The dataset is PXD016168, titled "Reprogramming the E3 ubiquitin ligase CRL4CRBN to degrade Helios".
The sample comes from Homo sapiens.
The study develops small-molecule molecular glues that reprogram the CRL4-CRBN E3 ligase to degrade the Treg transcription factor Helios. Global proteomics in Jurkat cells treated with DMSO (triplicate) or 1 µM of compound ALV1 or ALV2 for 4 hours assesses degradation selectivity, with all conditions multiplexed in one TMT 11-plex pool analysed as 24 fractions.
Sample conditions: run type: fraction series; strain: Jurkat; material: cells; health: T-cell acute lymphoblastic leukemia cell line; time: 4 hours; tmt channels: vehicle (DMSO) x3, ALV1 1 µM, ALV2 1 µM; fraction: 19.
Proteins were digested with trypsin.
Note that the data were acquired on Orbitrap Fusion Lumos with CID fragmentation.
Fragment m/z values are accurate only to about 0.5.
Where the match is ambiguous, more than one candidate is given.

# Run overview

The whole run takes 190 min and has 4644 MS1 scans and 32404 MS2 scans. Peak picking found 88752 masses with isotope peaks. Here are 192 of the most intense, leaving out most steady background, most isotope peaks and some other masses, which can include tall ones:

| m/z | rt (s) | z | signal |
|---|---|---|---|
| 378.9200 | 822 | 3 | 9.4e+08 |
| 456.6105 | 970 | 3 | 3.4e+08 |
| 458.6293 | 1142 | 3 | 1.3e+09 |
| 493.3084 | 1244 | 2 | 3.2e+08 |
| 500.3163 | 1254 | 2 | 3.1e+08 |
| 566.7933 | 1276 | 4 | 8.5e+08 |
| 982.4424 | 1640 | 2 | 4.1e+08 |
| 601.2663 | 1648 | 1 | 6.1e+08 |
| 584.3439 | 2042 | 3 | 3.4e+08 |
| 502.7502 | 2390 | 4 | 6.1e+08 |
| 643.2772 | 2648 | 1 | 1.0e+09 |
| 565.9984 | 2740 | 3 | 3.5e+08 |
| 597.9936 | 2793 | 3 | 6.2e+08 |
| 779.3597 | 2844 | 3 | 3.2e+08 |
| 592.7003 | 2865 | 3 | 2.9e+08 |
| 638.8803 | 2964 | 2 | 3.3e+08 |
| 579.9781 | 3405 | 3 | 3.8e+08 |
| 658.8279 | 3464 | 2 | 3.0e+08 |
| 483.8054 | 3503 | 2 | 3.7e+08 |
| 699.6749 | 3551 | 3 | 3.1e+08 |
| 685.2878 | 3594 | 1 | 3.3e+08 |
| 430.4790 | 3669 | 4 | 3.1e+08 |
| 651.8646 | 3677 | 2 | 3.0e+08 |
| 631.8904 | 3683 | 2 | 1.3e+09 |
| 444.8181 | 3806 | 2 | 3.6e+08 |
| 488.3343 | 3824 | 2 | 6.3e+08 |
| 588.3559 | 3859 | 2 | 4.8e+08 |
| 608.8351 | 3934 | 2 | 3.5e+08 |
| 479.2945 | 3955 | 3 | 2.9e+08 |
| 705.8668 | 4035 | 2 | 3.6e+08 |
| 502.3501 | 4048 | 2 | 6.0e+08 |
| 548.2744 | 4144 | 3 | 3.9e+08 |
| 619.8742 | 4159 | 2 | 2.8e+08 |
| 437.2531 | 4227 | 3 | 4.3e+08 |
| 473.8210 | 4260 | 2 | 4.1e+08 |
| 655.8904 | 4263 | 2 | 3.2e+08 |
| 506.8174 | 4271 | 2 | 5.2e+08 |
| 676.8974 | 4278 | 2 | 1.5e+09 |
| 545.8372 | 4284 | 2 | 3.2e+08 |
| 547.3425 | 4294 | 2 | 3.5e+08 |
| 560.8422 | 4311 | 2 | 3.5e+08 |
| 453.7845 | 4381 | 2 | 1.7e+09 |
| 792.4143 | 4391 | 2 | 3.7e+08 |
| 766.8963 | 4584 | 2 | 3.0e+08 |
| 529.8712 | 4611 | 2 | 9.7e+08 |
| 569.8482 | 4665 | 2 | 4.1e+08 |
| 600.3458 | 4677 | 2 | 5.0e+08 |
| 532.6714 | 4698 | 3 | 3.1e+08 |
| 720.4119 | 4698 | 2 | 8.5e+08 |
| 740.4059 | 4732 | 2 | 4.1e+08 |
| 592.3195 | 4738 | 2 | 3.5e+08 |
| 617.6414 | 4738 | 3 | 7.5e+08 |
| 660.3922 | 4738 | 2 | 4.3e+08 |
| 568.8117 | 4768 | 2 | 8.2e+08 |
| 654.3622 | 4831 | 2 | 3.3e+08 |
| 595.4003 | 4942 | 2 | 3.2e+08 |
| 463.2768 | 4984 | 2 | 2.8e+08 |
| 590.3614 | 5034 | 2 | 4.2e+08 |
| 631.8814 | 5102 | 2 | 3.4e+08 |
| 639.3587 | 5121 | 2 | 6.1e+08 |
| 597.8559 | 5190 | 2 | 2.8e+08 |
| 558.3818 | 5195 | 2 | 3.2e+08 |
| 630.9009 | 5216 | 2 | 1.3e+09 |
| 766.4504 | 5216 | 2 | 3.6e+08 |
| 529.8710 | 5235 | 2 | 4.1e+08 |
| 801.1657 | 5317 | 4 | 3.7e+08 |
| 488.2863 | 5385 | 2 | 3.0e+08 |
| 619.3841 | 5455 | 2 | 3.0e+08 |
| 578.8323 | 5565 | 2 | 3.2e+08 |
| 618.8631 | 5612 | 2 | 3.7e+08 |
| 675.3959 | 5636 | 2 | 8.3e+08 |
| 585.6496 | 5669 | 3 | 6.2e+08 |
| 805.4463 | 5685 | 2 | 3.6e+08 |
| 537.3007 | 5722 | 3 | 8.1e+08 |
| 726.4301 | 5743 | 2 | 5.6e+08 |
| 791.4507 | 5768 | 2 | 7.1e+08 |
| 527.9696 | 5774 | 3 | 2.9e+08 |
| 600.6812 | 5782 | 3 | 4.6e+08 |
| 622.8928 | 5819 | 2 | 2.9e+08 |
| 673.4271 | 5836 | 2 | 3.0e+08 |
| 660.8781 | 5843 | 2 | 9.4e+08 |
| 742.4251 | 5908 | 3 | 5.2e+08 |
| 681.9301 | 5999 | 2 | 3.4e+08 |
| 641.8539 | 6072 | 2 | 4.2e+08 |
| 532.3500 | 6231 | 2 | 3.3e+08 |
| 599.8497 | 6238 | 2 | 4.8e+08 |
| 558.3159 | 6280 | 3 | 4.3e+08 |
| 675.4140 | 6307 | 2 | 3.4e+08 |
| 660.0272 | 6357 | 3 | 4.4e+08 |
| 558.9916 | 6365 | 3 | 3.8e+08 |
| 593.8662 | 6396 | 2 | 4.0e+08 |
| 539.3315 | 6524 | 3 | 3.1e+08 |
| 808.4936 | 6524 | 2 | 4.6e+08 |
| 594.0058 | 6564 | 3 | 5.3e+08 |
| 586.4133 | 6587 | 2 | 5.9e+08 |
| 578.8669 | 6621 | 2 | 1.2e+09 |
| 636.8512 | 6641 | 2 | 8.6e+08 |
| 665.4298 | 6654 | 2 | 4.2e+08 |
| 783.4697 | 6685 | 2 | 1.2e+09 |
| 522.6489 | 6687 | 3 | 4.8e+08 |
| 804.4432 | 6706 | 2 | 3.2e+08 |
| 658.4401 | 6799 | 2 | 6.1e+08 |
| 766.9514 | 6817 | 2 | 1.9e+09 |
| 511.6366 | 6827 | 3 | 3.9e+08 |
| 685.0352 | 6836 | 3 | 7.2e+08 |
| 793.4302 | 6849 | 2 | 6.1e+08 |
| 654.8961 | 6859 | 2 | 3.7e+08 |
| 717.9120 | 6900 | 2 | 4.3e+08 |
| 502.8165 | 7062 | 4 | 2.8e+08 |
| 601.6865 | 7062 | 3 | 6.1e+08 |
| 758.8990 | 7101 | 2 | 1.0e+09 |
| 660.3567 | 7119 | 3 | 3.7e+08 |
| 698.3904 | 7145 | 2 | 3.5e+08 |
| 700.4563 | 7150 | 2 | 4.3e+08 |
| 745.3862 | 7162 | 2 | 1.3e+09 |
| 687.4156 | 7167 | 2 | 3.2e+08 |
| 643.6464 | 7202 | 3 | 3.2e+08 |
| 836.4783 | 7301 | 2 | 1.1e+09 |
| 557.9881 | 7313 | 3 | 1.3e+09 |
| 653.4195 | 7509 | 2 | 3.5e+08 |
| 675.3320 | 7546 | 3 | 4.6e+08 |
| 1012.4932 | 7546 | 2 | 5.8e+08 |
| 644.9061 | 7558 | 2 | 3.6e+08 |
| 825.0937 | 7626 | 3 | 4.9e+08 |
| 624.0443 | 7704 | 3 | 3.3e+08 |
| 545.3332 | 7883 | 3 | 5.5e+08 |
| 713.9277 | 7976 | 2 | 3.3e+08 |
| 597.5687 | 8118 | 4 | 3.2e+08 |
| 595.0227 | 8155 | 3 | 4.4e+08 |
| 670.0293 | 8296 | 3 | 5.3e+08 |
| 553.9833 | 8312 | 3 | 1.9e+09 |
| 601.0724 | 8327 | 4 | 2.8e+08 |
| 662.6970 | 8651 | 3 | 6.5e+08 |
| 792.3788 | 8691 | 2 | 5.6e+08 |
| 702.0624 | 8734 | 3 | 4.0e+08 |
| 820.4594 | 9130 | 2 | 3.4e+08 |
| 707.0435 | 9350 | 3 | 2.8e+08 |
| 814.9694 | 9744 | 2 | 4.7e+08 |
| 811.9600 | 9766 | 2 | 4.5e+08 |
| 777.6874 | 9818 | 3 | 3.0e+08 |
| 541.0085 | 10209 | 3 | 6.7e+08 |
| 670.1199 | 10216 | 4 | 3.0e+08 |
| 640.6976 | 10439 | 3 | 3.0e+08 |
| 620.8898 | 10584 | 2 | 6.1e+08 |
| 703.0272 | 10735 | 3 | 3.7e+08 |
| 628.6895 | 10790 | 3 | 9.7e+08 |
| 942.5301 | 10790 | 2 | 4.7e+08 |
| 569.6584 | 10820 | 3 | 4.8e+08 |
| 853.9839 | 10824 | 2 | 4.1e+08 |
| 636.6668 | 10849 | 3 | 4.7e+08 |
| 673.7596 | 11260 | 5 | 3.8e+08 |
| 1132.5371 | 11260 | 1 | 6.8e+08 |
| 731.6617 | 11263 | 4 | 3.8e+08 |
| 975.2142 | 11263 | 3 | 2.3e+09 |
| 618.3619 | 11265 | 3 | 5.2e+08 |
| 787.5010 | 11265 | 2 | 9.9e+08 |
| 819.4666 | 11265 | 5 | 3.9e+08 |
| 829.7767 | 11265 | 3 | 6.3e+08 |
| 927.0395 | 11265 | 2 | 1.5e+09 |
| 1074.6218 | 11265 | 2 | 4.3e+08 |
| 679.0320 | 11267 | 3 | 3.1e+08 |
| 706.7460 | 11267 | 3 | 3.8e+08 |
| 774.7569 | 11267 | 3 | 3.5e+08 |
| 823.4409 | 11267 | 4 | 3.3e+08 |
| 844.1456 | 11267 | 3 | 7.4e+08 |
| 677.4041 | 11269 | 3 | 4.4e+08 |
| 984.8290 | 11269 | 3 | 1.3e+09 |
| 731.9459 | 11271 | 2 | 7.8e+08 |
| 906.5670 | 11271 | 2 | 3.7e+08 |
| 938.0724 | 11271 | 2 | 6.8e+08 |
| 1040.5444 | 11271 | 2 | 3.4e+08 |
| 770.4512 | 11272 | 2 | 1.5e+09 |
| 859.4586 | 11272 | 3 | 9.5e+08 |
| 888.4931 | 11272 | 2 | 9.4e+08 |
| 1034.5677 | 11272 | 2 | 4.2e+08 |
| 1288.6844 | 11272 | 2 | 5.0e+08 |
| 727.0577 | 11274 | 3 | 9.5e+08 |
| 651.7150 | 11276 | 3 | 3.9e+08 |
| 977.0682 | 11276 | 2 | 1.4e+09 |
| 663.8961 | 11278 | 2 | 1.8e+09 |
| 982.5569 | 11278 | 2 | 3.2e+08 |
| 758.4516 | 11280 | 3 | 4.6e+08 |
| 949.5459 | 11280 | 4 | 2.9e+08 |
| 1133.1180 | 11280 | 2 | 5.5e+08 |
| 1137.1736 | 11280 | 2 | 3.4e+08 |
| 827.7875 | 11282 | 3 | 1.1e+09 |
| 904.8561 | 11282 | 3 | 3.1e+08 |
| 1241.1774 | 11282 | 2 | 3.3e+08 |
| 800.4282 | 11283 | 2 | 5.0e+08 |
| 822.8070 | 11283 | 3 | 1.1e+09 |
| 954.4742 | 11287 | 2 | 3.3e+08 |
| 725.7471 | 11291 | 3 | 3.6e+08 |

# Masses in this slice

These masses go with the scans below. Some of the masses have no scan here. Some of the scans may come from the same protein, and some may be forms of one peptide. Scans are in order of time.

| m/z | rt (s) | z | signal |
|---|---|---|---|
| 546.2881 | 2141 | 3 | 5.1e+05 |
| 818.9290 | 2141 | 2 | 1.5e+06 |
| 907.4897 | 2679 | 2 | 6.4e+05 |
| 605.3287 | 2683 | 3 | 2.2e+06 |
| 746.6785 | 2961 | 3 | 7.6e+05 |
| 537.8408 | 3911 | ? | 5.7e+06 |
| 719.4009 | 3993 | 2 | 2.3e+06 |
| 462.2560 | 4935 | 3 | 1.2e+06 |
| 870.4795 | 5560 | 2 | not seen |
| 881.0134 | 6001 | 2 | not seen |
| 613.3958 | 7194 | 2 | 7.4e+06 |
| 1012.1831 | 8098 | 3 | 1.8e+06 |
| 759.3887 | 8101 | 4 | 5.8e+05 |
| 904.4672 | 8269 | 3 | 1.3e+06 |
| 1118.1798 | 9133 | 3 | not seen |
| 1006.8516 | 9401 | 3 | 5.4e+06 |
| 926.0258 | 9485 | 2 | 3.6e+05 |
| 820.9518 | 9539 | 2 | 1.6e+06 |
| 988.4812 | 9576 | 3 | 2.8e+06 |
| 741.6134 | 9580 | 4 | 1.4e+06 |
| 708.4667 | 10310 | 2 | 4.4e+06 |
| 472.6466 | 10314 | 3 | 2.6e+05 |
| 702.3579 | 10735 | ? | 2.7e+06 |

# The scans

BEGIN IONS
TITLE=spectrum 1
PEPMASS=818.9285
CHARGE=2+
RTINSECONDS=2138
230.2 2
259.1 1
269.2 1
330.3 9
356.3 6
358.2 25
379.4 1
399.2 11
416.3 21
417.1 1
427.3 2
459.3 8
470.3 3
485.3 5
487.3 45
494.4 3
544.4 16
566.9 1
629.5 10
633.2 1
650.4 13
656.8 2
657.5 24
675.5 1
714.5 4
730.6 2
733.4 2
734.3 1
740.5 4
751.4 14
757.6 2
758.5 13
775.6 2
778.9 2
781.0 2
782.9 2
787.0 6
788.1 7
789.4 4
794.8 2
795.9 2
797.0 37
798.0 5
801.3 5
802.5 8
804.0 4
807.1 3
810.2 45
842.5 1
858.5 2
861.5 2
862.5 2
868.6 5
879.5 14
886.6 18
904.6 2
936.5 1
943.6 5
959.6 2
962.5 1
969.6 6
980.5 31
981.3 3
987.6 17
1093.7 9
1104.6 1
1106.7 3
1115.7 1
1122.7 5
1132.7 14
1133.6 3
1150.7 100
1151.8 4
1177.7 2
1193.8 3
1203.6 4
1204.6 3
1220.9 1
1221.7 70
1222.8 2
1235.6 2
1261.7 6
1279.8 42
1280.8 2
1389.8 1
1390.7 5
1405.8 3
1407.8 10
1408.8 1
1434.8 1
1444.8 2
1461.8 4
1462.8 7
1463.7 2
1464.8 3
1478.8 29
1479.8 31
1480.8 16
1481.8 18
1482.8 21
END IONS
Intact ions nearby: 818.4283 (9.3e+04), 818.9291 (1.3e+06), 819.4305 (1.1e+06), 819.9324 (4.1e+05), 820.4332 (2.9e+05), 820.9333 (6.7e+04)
Call: (+229.16)-QEGLTQTYAPSGR
Reliability: 99%
Annotation: y_4 at 416.3, y_6 at 650.4, y_7 at 751.4, y_8 at 879.5, y_9 at 980.5, y_10 at 1093.7, y_12 at 1279.8, b_1 at 358.2, b_3 at 544.4, b_4 at 657.5, b_5 at 758.5, b_6 at 886.6, b_7 at 987.6, b_9 at 1221.7, b_11 at 1405.8, b_12 at 1462.8, y_4-NH3 at 399.2, y_8-NH3 at 862.5, y_12-H2O at 1261.7, b_5-H2O at 740.5, b_6-H2O at 868.6, b_7-H2O at 969.6, b_8-H2O at 1132.7, b_9-H2O at 1203.6, b_12-H2O at 1444.8, a_1 at 330.3, a_2 at 459.3, a_4 at 629.5, a_5 at 730.6, a_8 at 1122.7, a_9 at 1193.8, y_5 or b_2 at 487.3, y_11 or b_8 at 1150.7, precursor-H2O^2 at 810.2, y_4+i at 417.1, b_9+i at 1222.8, y_12+i at 1280.8, b_12+i at 1463.7

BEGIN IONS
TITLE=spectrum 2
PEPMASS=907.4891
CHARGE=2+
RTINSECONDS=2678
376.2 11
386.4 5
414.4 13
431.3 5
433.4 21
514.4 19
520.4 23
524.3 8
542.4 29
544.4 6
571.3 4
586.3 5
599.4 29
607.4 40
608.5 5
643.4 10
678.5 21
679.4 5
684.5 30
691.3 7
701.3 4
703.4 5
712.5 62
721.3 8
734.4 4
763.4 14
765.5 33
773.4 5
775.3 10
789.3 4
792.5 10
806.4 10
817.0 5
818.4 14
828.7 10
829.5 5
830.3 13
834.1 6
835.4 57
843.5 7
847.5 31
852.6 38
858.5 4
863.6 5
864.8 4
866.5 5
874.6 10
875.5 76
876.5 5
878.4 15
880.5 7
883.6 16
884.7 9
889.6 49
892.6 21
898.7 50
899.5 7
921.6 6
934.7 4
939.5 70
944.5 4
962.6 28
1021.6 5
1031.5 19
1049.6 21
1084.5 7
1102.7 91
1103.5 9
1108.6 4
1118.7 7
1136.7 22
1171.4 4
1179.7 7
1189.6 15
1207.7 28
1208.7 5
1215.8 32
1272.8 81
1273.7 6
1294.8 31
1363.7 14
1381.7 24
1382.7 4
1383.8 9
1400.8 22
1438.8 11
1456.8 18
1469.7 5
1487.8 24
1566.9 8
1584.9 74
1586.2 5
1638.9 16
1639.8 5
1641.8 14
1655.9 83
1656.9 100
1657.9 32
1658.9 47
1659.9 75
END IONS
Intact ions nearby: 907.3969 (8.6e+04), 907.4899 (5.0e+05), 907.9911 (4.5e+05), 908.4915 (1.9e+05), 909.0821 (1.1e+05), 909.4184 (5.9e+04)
Call: (+229.16)-PSQGLYSSSASSGK(+229.16)
Reliability: 99%
Annotation: y_1 at 376.2, y_2 at 433.4, y_3 at 520.4, y_4 at 607.4, y_5 at 678.5, y_6 at 765.5, y_7 at 852.6, y_8 at 939.5, y_9 at 1102.7, y_10 at 1215.8, y_11 at 1272.8, y_12 at 1400.8, y_13 at 1487.8, b_2 at 414.4, b_3 at 542.4, b_4 at 599.4, b_5 at 712.5, b_6 at 875.5, b_7 at 962.6, b_8 at 1049.6, b_9 at 1136.7, b_10 at 1207.7, b_11 at 1294.8, b_12 at 1381.7, b_13 at 1438.8, y_8-H2O at 921.6, y_9-H2O at 1084.5, y_12-NH3 at 1383.8, y_13-H2O at 1469.7, b_3-H2O at 524.3, b_6-NH3 at 858.5, b_7-H2O at 944.5, b_9-H2O at 1118.7, b_10-H2O at 1189.6, b_12-H2O at 1363.7, a_2 at 386.4, a_3 at 514.4, a_5 at 684.5, a_7 at 934.7, a_8 at 1021.6, a_9 at 1108.6, a_10 at 1179.7, precursor-H2O^2 at 898.7, y_5+i at 679.4, b_6+i at 876.5, y_9+i at 1103.5, b_10+i at 1208.7, y_11+i at 1273.7, b_12+i at 1382.7

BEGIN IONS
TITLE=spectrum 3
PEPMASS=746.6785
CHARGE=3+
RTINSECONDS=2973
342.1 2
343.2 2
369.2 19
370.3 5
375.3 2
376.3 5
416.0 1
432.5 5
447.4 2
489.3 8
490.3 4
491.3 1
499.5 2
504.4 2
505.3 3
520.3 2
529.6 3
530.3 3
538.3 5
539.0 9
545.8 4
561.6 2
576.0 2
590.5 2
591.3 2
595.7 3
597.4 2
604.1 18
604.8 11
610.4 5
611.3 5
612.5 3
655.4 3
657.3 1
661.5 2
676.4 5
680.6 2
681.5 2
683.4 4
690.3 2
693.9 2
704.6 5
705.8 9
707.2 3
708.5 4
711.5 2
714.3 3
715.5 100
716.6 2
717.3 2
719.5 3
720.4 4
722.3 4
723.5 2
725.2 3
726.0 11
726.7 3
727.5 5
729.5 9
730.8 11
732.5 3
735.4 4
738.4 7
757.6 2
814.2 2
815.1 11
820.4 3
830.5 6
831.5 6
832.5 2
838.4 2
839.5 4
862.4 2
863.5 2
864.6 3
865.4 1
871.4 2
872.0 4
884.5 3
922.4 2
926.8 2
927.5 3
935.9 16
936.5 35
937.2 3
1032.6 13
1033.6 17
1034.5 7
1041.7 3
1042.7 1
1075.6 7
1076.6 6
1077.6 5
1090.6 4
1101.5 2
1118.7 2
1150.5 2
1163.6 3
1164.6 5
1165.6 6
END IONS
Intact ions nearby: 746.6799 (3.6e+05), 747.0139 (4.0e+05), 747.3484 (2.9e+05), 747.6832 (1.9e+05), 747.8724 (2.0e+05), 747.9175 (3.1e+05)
Call: (+229.16)-TASPEDSDMPDHDLEPPR
Reliability: 99%
Annotation: y_3 at 369.2, y_7 at 863.5, y_9 at 1075.6, y_9^2 at 538.3, y_10^2 at 604.1, b_3 at 489.3, b_5 at 715.5, b_6 at 830.5, b_9 at 1163.6, b_15^2 at 935.9, b_8 or b_17^2 at 1032.6, y_3+i at 370.3, b_5+i at 716.6, y_9+i at 1076.6

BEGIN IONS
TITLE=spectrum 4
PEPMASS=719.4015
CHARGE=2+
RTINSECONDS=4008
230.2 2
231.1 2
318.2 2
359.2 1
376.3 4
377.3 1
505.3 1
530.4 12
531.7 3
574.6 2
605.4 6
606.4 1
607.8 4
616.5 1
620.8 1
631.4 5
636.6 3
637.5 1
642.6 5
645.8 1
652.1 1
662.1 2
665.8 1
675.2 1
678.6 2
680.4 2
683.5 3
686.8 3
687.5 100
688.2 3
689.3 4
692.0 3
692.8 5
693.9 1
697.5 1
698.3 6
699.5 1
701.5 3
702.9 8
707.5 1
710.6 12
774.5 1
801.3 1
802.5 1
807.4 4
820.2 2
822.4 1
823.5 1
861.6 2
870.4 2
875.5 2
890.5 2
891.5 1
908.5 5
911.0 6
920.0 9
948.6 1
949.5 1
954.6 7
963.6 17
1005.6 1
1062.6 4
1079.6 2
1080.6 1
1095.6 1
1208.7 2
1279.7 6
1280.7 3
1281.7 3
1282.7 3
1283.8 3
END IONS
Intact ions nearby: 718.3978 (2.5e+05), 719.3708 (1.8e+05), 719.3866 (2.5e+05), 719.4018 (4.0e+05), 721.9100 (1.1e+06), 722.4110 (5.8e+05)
Call: no reliable match

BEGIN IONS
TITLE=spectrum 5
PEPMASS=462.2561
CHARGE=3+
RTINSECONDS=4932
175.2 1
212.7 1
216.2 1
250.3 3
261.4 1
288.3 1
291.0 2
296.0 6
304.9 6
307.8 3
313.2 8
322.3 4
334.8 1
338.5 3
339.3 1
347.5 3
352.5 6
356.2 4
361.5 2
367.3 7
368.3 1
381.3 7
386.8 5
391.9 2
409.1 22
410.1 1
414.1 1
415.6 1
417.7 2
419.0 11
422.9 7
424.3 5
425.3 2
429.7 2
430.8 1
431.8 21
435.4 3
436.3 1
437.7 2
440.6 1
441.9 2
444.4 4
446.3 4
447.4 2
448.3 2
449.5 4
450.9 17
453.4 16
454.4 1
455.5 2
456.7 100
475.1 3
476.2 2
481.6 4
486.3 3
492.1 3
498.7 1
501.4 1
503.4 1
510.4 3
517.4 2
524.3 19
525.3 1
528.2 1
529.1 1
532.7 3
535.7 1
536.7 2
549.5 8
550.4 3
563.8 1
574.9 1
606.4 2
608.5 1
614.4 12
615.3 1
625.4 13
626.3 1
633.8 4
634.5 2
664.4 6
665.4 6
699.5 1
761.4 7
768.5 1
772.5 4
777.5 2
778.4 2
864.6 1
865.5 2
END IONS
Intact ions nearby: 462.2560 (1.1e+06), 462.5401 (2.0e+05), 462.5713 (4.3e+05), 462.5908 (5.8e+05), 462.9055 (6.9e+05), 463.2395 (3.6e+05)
Call: (+229.16)-HGPSLDNFLR
Reliability: 99%
Annotation: y_3 at 435.4, y_5 at 664.4, b_1 at 367.3, b_2 at 424.3, b_6^2 at 419.0, b_8^2 or y_4 at 549.5, precursor-H2O^3 at 456.7, b_1+i at 368.3, b_2+i at 425.3

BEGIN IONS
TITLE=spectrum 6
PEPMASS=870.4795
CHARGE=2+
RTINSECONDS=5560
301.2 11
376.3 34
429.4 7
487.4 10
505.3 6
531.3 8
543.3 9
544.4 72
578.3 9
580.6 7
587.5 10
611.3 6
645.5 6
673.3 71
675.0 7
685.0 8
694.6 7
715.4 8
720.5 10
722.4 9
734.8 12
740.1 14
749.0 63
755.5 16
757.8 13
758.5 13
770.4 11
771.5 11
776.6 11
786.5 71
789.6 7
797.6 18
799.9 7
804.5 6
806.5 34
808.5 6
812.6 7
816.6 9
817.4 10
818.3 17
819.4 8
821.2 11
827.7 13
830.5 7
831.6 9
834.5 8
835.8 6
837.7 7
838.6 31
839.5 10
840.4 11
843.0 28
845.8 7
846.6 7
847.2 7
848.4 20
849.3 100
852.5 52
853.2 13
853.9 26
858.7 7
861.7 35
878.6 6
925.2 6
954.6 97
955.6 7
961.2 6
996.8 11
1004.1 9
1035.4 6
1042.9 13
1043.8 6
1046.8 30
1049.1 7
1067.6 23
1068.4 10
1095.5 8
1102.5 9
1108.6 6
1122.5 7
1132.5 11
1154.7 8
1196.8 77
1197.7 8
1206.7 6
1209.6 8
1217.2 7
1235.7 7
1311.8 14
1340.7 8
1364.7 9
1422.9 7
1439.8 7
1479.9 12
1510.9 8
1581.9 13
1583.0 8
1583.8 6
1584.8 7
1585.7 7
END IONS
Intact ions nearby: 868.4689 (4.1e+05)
Call: (+229.16)-AQDEIPALSVSRPQ
Reliability: 99%
Annotation: y_4 at 487.4, y_9 at 954.6, y_11 at 1196.8, y_12 at 1311.8, y_13 at 1439.8, y_13^2 at 720.5, b_1 at 301.2, b_3 at 544.4, b_9 at 1154.7, b_11 at 1340.7, b_12^2 at 749.0, b_13^2 at 797.6, y_13-NH3 at 1422.9, b_10-H2O at 1235.7, b_12-NH3 at 1479.9, a_4 at 645.5, a_5 at 758.5, b_4 or y_6 at 673.3, y_7 or b_5 at 786.5, b_8 or y_10 at 1067.6, precursor-H2O^2 at 861.7, y_9+i at 955.6, y_11+i at 1197.7

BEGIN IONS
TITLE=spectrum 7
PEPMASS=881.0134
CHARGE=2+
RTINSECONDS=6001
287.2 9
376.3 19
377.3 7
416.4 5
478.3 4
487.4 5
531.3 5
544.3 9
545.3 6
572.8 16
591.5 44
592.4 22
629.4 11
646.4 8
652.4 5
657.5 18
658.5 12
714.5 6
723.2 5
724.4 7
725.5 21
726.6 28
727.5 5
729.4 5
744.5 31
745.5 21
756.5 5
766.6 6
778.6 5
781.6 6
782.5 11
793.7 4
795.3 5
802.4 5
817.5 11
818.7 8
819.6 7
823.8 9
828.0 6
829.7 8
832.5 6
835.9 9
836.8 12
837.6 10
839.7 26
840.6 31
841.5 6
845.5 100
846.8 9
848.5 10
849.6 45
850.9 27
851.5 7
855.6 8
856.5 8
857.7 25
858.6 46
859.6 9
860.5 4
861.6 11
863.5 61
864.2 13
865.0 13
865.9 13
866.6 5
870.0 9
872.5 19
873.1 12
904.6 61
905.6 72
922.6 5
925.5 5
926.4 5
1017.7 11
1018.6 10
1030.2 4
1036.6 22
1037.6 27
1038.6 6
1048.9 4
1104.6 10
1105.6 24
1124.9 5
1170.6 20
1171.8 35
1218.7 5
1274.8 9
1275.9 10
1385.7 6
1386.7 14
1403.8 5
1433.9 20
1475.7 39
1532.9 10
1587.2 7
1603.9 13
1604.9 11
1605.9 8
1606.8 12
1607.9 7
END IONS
Call: (+229.16)-VSAGLSIPTDSQK(+229.16)
Reliability: 99%
Annotation: y_1 at 376.3, y_3 at 591.5, y_6 at 904.6, y_7 at 1017.7, y_8 at 1104.6, y_10 at 1274.8, b_2 at 416.4, b_4 at 544.3, b_5 at 657.5, b_6 at 744.5, b_7 at 857.7, b_10 at 1170.6, b_12 at 1385.7, b_6-H2O at 726.6, b_7-H2O at 839.7, a_7 at 829.7, y_3+i at 592.4, b_6-H2O+i at 727.5

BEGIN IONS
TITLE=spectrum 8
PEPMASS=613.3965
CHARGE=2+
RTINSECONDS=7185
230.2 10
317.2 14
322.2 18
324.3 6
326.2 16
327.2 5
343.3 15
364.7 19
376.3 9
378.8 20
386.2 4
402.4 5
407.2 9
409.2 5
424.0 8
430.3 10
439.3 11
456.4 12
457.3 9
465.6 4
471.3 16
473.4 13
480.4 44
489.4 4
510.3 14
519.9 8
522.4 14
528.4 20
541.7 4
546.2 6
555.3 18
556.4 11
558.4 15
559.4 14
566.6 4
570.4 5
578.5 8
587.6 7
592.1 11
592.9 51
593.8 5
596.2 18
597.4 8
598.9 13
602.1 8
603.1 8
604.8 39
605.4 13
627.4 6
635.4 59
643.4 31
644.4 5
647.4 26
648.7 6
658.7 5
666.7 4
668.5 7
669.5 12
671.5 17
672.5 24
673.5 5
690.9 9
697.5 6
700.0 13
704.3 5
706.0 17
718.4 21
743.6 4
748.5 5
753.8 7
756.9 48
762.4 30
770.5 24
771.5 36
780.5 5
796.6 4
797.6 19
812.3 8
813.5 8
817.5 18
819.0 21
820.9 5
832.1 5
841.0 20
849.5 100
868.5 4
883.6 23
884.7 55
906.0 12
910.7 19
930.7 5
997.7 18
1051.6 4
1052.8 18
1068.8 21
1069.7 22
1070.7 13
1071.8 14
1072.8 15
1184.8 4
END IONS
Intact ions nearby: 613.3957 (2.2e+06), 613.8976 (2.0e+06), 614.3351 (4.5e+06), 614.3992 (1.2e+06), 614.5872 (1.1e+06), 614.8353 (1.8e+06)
Call: (+229.16)-SLQIVLPAR
Reliability: 90%
Annotation: y_3 at 343.3, y_4 at 456.4, y_5 at 555.3, y_6 at 668.5, y_7 at 796.6, b_1 at 317.2, b_2 at 430.3, b_3 at 558.4, b_4 at 671.5, b_5 at 770.5, b_6 at 883.6, b_8 at 1051.6, y_3-NH3 at 326.2, y_4-NH3 at 439.3, a_2 at 402.4, precursor-H2O^2 at 604.8

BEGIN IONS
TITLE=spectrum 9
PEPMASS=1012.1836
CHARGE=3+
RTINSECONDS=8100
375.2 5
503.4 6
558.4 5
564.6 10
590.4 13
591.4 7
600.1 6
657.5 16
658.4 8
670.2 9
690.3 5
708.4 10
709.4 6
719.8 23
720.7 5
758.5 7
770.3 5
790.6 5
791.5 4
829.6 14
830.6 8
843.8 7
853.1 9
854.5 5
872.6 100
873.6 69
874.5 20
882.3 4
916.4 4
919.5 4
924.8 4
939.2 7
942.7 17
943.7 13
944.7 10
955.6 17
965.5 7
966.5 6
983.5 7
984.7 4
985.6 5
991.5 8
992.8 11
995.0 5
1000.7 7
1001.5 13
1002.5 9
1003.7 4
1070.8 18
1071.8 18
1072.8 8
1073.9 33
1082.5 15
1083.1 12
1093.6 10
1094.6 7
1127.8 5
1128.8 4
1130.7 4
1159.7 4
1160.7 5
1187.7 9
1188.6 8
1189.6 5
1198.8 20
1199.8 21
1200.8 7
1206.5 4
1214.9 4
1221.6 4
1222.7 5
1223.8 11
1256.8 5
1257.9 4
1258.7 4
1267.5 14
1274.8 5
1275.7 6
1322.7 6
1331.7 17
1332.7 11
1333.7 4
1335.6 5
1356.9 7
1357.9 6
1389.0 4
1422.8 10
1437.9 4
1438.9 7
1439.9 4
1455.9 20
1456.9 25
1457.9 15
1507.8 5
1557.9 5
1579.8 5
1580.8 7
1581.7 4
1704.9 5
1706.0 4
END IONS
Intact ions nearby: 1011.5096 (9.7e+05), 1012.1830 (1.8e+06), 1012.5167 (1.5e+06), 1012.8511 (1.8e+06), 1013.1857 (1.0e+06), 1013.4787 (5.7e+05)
Call: (+229.16)-TGGLVTALQGAGTVTM(+15.99)GSGEEPGQSGASLR
Reliability: 99%
Annotation: y_3 at 375.2, y_5 at 503.4, y_6 at 590.4, y_9 at 872.6, y_10 at 1001.5, y_12 at 1187.7, y_13 at 1274.8, y_14 at 1331.7, y_16 at 1579.8, y_16^2 at 790.6, b_4 at 558.4, b_5 at 657.5, b_6 at 758.5, b_7 at 829.6, b_8 at 942.7, b_9 at 1070.8, b_10 at 1127.8, b_10^2 at 564.6, b_11 at 1198.8, b_13 at 1356.9, b_14 at 1455.9, b_21^2 at 1082.5, y_9-H2O at 854.5, b_14-H2O at 1437.9, b_14-NH3 at 1438.9, y_6+i at 591.4, b_5+i at 658.4, b_7+i at 830.6, y_9+i at 873.6, y_10+i at 1002.5, b_10+i at 1128.8, y_12+i at 1188.6, y_14+i at 1332.7, b_13+i at 1357.9, b_14-NH3+i at 1439.9

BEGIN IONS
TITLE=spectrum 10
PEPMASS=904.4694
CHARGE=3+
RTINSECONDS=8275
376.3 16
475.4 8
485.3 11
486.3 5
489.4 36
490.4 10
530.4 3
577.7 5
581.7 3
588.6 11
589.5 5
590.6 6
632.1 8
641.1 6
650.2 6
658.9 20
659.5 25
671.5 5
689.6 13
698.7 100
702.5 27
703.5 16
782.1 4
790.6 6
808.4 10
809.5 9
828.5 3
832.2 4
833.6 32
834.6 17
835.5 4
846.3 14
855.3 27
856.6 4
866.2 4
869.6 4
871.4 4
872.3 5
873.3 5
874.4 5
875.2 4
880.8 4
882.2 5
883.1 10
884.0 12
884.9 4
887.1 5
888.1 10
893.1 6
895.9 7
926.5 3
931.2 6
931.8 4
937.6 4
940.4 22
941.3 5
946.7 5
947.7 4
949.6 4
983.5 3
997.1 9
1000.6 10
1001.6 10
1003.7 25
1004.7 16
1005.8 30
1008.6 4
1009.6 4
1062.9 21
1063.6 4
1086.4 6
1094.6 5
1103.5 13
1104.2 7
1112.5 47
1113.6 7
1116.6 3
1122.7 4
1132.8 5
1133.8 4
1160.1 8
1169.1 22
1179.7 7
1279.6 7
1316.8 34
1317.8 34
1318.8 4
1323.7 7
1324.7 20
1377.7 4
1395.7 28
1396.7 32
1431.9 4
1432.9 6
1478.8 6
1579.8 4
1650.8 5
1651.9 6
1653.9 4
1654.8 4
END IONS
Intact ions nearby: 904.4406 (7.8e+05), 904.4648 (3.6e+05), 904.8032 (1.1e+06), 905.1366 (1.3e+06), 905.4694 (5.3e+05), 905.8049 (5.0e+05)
Call: EK(+229.16)PSYDTETDPSEGLMNVLK(+229.16)
Reliability: 98%
Annotation: y_1 at 376.3, y_2 at 489.4, y_3 at 588.6, y_4 at 702.5, y_5 at 833.6, y_6 at 946.7, y_7 at 1003.7, y_8 at 1132.8, y_10 at 1316.8, y_10^2 at 658.9, y_11 at 1431.9, y_14^2 at 882.2, b_4 at 671.5, b_6 at 949.6, b_6^2 at 475.4, b_8 at 1179.7, b_10 at 1395.7, b_10^2 at 698.7, b_12 at 1579.8, b_13^2 at 855.3, b_15^2 at 940.4, b_16^2 at 1005.8, b_17^2 at 1062.9, b_18^2 at 1112.5, b_10-H2O at 1377.7, b_10-H2O^2 at 689.6, y_2+i at 490.4, y_3+i at 589.5, y_4+i at 703.5, y_7+i at 1004.7, y_8+i at 1133.8, y_10+i at 1317.8

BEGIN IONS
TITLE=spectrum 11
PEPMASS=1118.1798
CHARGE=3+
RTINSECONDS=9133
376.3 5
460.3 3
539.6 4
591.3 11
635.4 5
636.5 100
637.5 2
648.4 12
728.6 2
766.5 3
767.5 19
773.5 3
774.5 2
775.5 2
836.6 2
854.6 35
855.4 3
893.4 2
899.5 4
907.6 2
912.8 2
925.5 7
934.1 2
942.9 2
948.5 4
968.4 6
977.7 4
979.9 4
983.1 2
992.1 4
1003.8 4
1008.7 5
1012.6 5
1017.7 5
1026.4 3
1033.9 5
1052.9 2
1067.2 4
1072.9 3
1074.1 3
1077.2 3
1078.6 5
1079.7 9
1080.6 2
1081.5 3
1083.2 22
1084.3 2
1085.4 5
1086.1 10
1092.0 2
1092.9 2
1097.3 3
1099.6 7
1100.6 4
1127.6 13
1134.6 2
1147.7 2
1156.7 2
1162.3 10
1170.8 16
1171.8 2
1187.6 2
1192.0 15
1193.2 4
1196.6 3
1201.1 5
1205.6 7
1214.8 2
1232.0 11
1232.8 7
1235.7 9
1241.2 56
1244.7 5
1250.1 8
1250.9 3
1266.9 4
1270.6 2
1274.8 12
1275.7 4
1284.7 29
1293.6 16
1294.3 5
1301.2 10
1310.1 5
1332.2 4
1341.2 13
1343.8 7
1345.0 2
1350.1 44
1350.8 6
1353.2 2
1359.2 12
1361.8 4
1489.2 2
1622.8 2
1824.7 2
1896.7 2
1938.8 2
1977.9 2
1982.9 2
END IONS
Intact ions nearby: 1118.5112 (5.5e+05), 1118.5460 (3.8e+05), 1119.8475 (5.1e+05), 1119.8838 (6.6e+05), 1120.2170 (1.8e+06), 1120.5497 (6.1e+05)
Call: (+229.16)-TEMGPPPS(+79.97)PASTC(+57.02)SDASSIASSASMPYK(+229.16)
Reliability: 60%
Alternative assignments: (+229.16)-TEMGPPPSPAS(+79.97)TC(+57.02)SDASSIASSASMPYK(+229.16) - 20%; (+229.16)-TEMGPPPSPAST(+79.97)C(+57.02)SDASSIASSASMPYK(+229.16) - 5%
Too few site-determining ions to place the modification firmly.
Annotation (top candidate): y_1 at 376.3, y_2 at 539.6, y_3 at 636.5, y_4 at 767.5, y_5 at 854.6, y_6 at 925.5, y_7 at 1012.6, y_8 at 1099.6, y_9 at 1170.8, b_2 at 460.3, b_3 at 591.3, b_4 at 648.4, b_10 at 1274.8, b_11 at 1361.8, b_13 at 1622.8, b_15 at 1824.7, b_16^2 at 948.5, b_17 at 1982.9, b_17^2 at 992.1, b_20^2 at 1127.6, b_22^2 at 1214.8, b_24^2 at 1293.6, b_27^2 at 1489.2, b_8-H3PO4 at 1008.7, b_11-H2O at 1343.8, b_16-H3PO4^2 at 899.5, b_19-H2O^2 at 1083.2, b_21-H2O^2 at 1162.3, b_22-H2O^2 at 1205.6, b_23-H3PO4^2 at 1201.1, b_23-H2O^2 at 1241.2, b_24-H3PO4^2 at 1244.7, b_24-H2O^2 at 1284.7, b_25-H3PO4^2 at 1310.1, b_25-H2O^2 at 1350.1, y_3+i at 637.5, y_8+i at 1100.6, y_9+i at 1171.8, b_10+i at 1275.7

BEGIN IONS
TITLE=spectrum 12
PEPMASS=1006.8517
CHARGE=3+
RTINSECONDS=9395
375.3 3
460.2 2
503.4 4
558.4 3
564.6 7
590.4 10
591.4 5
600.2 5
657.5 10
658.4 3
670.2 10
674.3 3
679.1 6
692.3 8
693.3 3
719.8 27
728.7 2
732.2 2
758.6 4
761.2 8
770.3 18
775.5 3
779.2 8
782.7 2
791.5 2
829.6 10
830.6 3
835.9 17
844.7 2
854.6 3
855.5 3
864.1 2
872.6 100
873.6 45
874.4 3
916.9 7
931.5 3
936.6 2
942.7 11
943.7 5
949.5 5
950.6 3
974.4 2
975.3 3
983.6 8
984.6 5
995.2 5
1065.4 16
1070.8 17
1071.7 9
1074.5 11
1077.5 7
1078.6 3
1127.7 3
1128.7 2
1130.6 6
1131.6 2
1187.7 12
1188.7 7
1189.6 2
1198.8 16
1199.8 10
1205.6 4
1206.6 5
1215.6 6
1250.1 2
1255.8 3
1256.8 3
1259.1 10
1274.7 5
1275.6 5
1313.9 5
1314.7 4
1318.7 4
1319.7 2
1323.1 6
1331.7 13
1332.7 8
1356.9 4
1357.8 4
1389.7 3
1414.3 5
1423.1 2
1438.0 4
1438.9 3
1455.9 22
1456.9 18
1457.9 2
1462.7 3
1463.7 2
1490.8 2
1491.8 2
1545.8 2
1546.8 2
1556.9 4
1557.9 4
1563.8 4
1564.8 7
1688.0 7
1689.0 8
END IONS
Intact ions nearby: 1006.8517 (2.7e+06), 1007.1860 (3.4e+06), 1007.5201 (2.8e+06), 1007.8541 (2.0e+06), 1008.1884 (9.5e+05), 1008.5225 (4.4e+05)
Relative to scan 9, this peptide measures about 16.00 Da lighter. Recurring here: that scan's b_14, y_3, y_5, y_6, y_9, y_12, y_13 and y_14. Moved by the same mass, divided by the ion's charge: that scan's b_21^2 to 1074.5, y_16 to 1563.8, y_16^2 to 782.7.
Call: (+229.16)-TGGLVTALQGAGTVTMGSGEEPGQSGASLR
Reliability: 99%
Annotation: y_3 at 375.3, y_5 at 503.4, y_6 at 590.4, y_8 at 775.5, y_9 at 872.6, y_11 at 1130.6, y_12 at 1187.7, y_13 at 1274.7, y_14 at 1331.7, y_15 at 1462.7, y_16 at 1563.8, y_16^2 at 782.7, y_21^2 at 975.3, b_4 at 558.4, b_5 at 657.5, b_6 at 758.6, b_7 at 829.6, b_8 at 942.7, b_9 at 1070.8, b_10 at 1127.7, b_11 at 1198.8, b_12 at 1255.8, b_13 at 1356.9, b_14 at 1455.9, b_15 at 1556.9, b_15^2 at 779.2, b_16 at 1688.0, b_21^2 at 1074.5, b_25^2 at 1259.1, y_9-H2O at 854.6, y_10-H2O at 983.6, y_16-NH3 at 1546.8, b_14-H2O at 1438.0, b_15-H2O^2 at 770.3, y_6+i at 591.4, b_5+i at 658.4, b_7+i at 830.6, y_9+i at 873.6, b_8+i at 943.7, b_9+i at 1071.7, b_10+i at 1128.7, y_11+i at 1131.6, y_12+i at 1188.7, b_11+i at 1199.8, b_12+i at 1256.8, y_13+i at 1275.6, y_14+i at 1332.7, b_14+i at 1456.9, y_15+i at 1463.7, b_15+i at 1557.9, b_16+i at 1689.0

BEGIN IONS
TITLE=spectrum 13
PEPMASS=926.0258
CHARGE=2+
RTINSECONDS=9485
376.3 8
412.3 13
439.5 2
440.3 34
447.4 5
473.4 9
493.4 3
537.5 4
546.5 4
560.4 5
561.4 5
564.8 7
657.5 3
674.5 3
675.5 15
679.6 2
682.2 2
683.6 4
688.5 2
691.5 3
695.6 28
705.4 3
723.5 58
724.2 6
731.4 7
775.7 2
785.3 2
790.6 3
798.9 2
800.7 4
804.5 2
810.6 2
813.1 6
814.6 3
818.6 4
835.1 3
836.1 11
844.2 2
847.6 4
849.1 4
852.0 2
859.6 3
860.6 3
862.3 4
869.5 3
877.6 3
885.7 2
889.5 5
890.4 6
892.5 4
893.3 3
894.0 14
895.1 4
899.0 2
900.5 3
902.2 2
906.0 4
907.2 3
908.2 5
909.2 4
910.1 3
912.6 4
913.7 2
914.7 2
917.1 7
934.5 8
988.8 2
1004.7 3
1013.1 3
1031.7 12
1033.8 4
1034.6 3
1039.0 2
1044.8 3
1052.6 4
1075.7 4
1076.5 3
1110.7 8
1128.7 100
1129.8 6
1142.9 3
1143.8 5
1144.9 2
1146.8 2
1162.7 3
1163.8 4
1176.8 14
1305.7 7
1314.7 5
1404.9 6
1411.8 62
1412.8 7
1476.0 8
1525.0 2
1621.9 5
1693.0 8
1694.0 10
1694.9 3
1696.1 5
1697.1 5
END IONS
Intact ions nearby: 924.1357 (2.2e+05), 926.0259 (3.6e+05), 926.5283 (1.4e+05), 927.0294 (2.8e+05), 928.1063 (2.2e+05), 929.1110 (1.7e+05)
Call: (+229.16)-PLPWPPGSDEVAK(+229.16)
Reliability: 99%
Annotation: y_1 at 376.3, y_2 at 447.4, y_3 at 546.5, y_4 at 675.5, y_5 at 790.6, y_6 at 877.6, y_7 at 934.5, y_8 at 1031.7, y_9 at 1128.7, y_10 at 1314.7, y_11 at 1411.8, y_12 at 1525.0, b_2 at 440.3, b_3 at 537.5, b_4 at 723.5, b_9 at 1176.8, b_10 at 1305.7, b_11 at 1404.9, b_12 at 1476.0, y_4-H2O at 657.5, y_6-H2O at 859.6, y_6-NH3 at 860.6, y_9-H2O at 1110.7, b_4-H2O at 705.4, a_2 at 412.3, a_4 at 695.6, y_9+i at 1129.8, y_11+i at 1412.8

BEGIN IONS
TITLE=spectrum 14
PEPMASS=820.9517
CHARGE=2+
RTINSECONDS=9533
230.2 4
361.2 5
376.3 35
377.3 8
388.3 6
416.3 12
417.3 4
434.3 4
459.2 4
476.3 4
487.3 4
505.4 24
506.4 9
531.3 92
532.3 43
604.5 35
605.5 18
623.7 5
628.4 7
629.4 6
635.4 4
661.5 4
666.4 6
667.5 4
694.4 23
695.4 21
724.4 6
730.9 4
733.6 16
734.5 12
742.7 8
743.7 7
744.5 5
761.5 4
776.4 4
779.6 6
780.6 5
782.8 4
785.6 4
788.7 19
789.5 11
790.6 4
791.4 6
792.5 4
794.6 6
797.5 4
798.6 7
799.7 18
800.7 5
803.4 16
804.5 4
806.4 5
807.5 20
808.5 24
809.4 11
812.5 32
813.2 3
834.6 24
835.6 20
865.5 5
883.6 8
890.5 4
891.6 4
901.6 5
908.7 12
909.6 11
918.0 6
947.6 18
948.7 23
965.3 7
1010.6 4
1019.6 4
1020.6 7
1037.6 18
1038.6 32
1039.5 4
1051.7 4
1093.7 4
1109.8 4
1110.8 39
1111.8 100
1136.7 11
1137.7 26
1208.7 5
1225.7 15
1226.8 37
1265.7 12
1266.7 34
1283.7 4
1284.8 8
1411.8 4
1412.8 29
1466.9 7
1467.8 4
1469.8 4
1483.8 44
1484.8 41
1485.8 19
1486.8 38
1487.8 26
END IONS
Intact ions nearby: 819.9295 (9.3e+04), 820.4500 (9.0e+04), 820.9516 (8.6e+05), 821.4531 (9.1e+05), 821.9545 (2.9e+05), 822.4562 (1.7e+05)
Call: (+229.16)-WDYLTQ(+0.98)VEK(+229.16)
Reliability: 99%
Annotation: y_1 at 376.3, y_2 at 505.4, y_3 at 604.5, y_4 at 733.6, y_5 at 834.6, y_6 at 947.6, y_7 at 1110.8, y_8 at 1225.7, b_1 at 416.3, b_2 at 531.3, b_3 at 694.4, b_4 at 807.5, b_6 at 1037.6, b_7 at 1136.7, b_8 at 1265.7, y_2-H2O at 487.3, y_7-NH3 at 1093.7, y_8-NH3 at 1208.7, b_5-H2O at 890.5, b_6-H2O at 1019.6, b_6-NH3 at 1020.6, a_1 at 388.3, a_3 at 666.4, y_1+i at 377.3, b_1+i at 417.3, y_2+i at 506.4, b_2+i at 532.3, y_3+i at 605.5

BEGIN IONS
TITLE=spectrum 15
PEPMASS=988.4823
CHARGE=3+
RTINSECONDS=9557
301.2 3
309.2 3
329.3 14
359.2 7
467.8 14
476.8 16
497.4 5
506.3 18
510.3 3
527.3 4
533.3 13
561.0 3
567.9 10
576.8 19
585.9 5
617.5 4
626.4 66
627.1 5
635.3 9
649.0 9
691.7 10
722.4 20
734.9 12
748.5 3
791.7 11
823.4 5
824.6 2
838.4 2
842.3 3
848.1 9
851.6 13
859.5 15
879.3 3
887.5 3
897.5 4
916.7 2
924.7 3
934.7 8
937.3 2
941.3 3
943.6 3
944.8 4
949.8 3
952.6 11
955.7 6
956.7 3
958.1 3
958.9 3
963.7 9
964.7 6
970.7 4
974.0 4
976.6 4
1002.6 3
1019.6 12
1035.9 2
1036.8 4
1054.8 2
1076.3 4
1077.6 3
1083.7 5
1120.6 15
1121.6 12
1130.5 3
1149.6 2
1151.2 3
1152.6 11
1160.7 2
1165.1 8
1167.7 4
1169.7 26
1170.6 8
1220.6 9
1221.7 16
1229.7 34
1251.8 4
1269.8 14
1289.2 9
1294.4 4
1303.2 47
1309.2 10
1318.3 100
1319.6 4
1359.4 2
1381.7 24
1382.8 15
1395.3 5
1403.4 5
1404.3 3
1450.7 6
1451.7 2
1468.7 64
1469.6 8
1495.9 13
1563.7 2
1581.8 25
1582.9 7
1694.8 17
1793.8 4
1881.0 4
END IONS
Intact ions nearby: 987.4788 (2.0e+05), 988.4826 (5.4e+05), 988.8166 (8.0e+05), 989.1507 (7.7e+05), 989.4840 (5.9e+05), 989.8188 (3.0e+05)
Call: (+229.16)-VPAEPQTMSVLISC(+57.02)TTC(+57.02)HSEFPSR
Reliability: 99%
Annotation: y_3 at 359.2, y_4 at 506.3, y_5 at 635.3, y_6 at 722.4, y_7 at 859.5, y_8 at 1019.6, y_8^2 at 510.3, y_9 at 1120.6, y_9^2 at 561.0, y_10 at 1221.7, y_11 at 1381.7, y_12 at 1468.7, y_12^2 at 734.9, y_13 at 1581.8, y_13^2 at 791.7, y_14 at 1694.8, y_14^2 at 848.1, y_15 at 1793.8, y_15^2 at 897.5, y_16 at 1881.0, y_20^2 at 1169.7, y_23^2 at 1318.3, b_1 at 329.3, b_3 at 497.4, b_4 at 626.4, b_6 at 851.6, b_7 at 952.6, b_7^2 at 476.8, b_8 at 1083.7, b_12 at 1495.9, b_12^2 at 748.5, b_19^2 at 1165.1, b_20^2 at 1229.7, b_21^2 at 1303.2, b_23^2 at 1395.3, y_12-H2O at 1450.7, y_13-H2O at 1563.7, y_23-H2O^2 at 1309.2, b_7-H2O at 934.7, b_9-H2O at 1152.6, b_10-H2O at 1251.8, b_20-H2O^2 at 1220.6, a_7 at 924.7, b_10 or y_22^2 at 1269.8, y_12-H2O+i at 1451.7, y_12+i at 1469.6

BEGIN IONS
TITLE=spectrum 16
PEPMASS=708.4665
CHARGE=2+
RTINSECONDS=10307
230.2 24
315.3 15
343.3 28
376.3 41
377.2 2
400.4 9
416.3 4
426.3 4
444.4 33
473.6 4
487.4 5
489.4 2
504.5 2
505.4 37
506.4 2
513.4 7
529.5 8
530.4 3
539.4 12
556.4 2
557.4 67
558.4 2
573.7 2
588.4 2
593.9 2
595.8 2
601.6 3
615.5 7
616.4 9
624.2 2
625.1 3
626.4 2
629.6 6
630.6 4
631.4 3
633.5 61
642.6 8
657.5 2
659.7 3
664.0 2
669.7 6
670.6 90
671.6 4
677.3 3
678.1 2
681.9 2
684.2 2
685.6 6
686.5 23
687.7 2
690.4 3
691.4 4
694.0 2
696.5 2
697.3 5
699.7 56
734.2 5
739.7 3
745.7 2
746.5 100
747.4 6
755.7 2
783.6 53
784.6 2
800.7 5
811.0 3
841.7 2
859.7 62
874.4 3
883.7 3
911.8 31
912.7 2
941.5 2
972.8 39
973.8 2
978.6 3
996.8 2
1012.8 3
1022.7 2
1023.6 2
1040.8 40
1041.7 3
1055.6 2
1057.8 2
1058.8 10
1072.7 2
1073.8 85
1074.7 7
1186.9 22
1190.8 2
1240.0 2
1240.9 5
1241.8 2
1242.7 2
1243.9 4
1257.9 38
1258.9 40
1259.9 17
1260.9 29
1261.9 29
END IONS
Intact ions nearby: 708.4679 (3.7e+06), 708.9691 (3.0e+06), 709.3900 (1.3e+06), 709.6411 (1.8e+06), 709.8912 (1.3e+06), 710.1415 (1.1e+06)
Call: (+229.16)-LTLILQEK(+229.16)
Reliability: 99%
Annotation: y_1 at 376.3, y_2 at 505.4, y_3 at 633.5, y_4 at 746.5, y_5 at 859.7, y_6 at 972.8, y_7 at 1073.8, b_1 at 343.3, b_2 at 444.4, b_3 at 557.4, b_4 at 670.6, b_5 at 783.6, b_6 at 911.8, b_7 at 1040.8, y_3-H2O at 615.5, y_3-NH3 at 616.4, b_3-H2O at 539.4, b_7-H2O at 1022.7, a_1 at 315.3, a_2 at 416.3, a_3 at 529.5, a_6 at 883.7, a_7 at 1012.8, precursor-H2O^2 at 699.7, y_1+i at 377.2, y_2+i at 506.4, b_3+i at 558.4, b_4+i at 671.6, y_4+i at 747.4, b_5+i at 784.6, b_6+i at 912.7, y_6+i at 973.8, b_7-H2O+i at 1023.6, b_7+i at 1041.7, y_7+i at 1074.7

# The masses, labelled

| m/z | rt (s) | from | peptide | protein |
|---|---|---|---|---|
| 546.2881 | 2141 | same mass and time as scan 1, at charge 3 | (+229.16)-QEGLTQTYAPSGR | ZC3H12A |
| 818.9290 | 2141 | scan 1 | (+229.16)-QEGLTQTYAPSGR | ZC3H12A |
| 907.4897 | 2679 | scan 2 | (+229.16)-PSQGLYSSSASSGK(+229.16) | UBR5 |
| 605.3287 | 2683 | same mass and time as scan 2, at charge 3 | (+229.16)-PSQGLYSSSASSGK(+229.16) | UBR5 |
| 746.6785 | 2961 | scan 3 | (+229.16)-TASPEDSDMPDHDLEPPR | UBR5 |
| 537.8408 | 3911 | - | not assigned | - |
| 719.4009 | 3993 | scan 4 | not assigned | - |
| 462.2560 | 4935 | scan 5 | (+229.16)-HGPSLDNFLR | ZC3H12A (or a close relative) |
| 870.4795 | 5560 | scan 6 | (+229.16)-AQDEIPALSVSRPQ | PSMC4 |
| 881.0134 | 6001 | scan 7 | (+229.16)-VSAGLSIPTDSQK(+229.16) | EPG5 |
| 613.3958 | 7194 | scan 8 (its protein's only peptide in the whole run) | (+229.16)-SLQIVLPAR | DENND3 (rests on one peptide) |
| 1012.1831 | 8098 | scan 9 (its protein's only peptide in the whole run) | (+229.16)-TGGLVTALQGAGTVTM(+15.99)GSGEEPGQSGASLR | PARP10 (rests on one peptide) |
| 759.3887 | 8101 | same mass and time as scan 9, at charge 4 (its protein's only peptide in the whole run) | (+229.16)-TGGLVTALQGAGTVTM(+15.99)GSGEEPGQSGASLR | PARP10 (rests on one peptide) |
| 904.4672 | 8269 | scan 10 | EK(+229.16)PSYDTETDPSEGLMNVLK(+229.16) | CACYBP |
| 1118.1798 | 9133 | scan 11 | (+229.16)-TEMGPPPS(+79.97)PASTC(+57.02)SDASSIASSASMPYK(+229.16) (site uncertain) | UBR5 |
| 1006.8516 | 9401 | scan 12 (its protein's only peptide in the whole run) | (+229.16)-TGGLVTALQGAGTVTMGSGEEPGQSGASLR | PARP10 (rests on one peptide) |
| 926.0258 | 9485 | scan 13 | (+229.16)-PLPWPPGSDEVAK(+229.16) | PRRC2A |
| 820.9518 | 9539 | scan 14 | (+229.16)-WDYLTQ(+0.98)VEK(+229.16) | CACYBP |
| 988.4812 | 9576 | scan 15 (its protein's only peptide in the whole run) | (+229.16)-VPAEPQTMSVLISC(+57.02)TTC(+57.02)HSEFPSR | DNAJC21 (rests on one peptide) |
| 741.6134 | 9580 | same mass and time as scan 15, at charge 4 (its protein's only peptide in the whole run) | (+229.16)-VPAEPQTMSVLISC(+57.02)TTC(+57.02)HSEFPSR | DNAJC21 (rests on one peptide) |
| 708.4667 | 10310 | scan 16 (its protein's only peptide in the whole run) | (+229.16)-LTLILQEK(+229.16) | BTG3 (rests on one peptide) |
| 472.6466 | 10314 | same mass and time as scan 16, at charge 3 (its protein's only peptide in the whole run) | (+229.16)-LTLILQEK(+229.16) | BTG3 (rests on one peptide) |
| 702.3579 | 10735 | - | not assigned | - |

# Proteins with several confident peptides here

- Scans 1 and 5: 2 peptides of Endoribonuclease ZC3H12A (ZC3H12A, Q5D1E8). These scans cover residues 284-293 and 391-403 of its 599 residues. 1 of the peptides could also come from a close relative.
- Scans 2, 3 and 11: 3 peptides of E3 ubiquitin-protein ligase UBR5 (UBR5, O95071). These scans cover residues 605-632, 1306-1323 and 2070-2083 of its 2799 residues.
- Scans 10 and 14: 2 peptides of Calcyclin-binding protein (CACYBP, Q9HB71). These scans cover residues 163-171 and 177-196 of its 228 residues.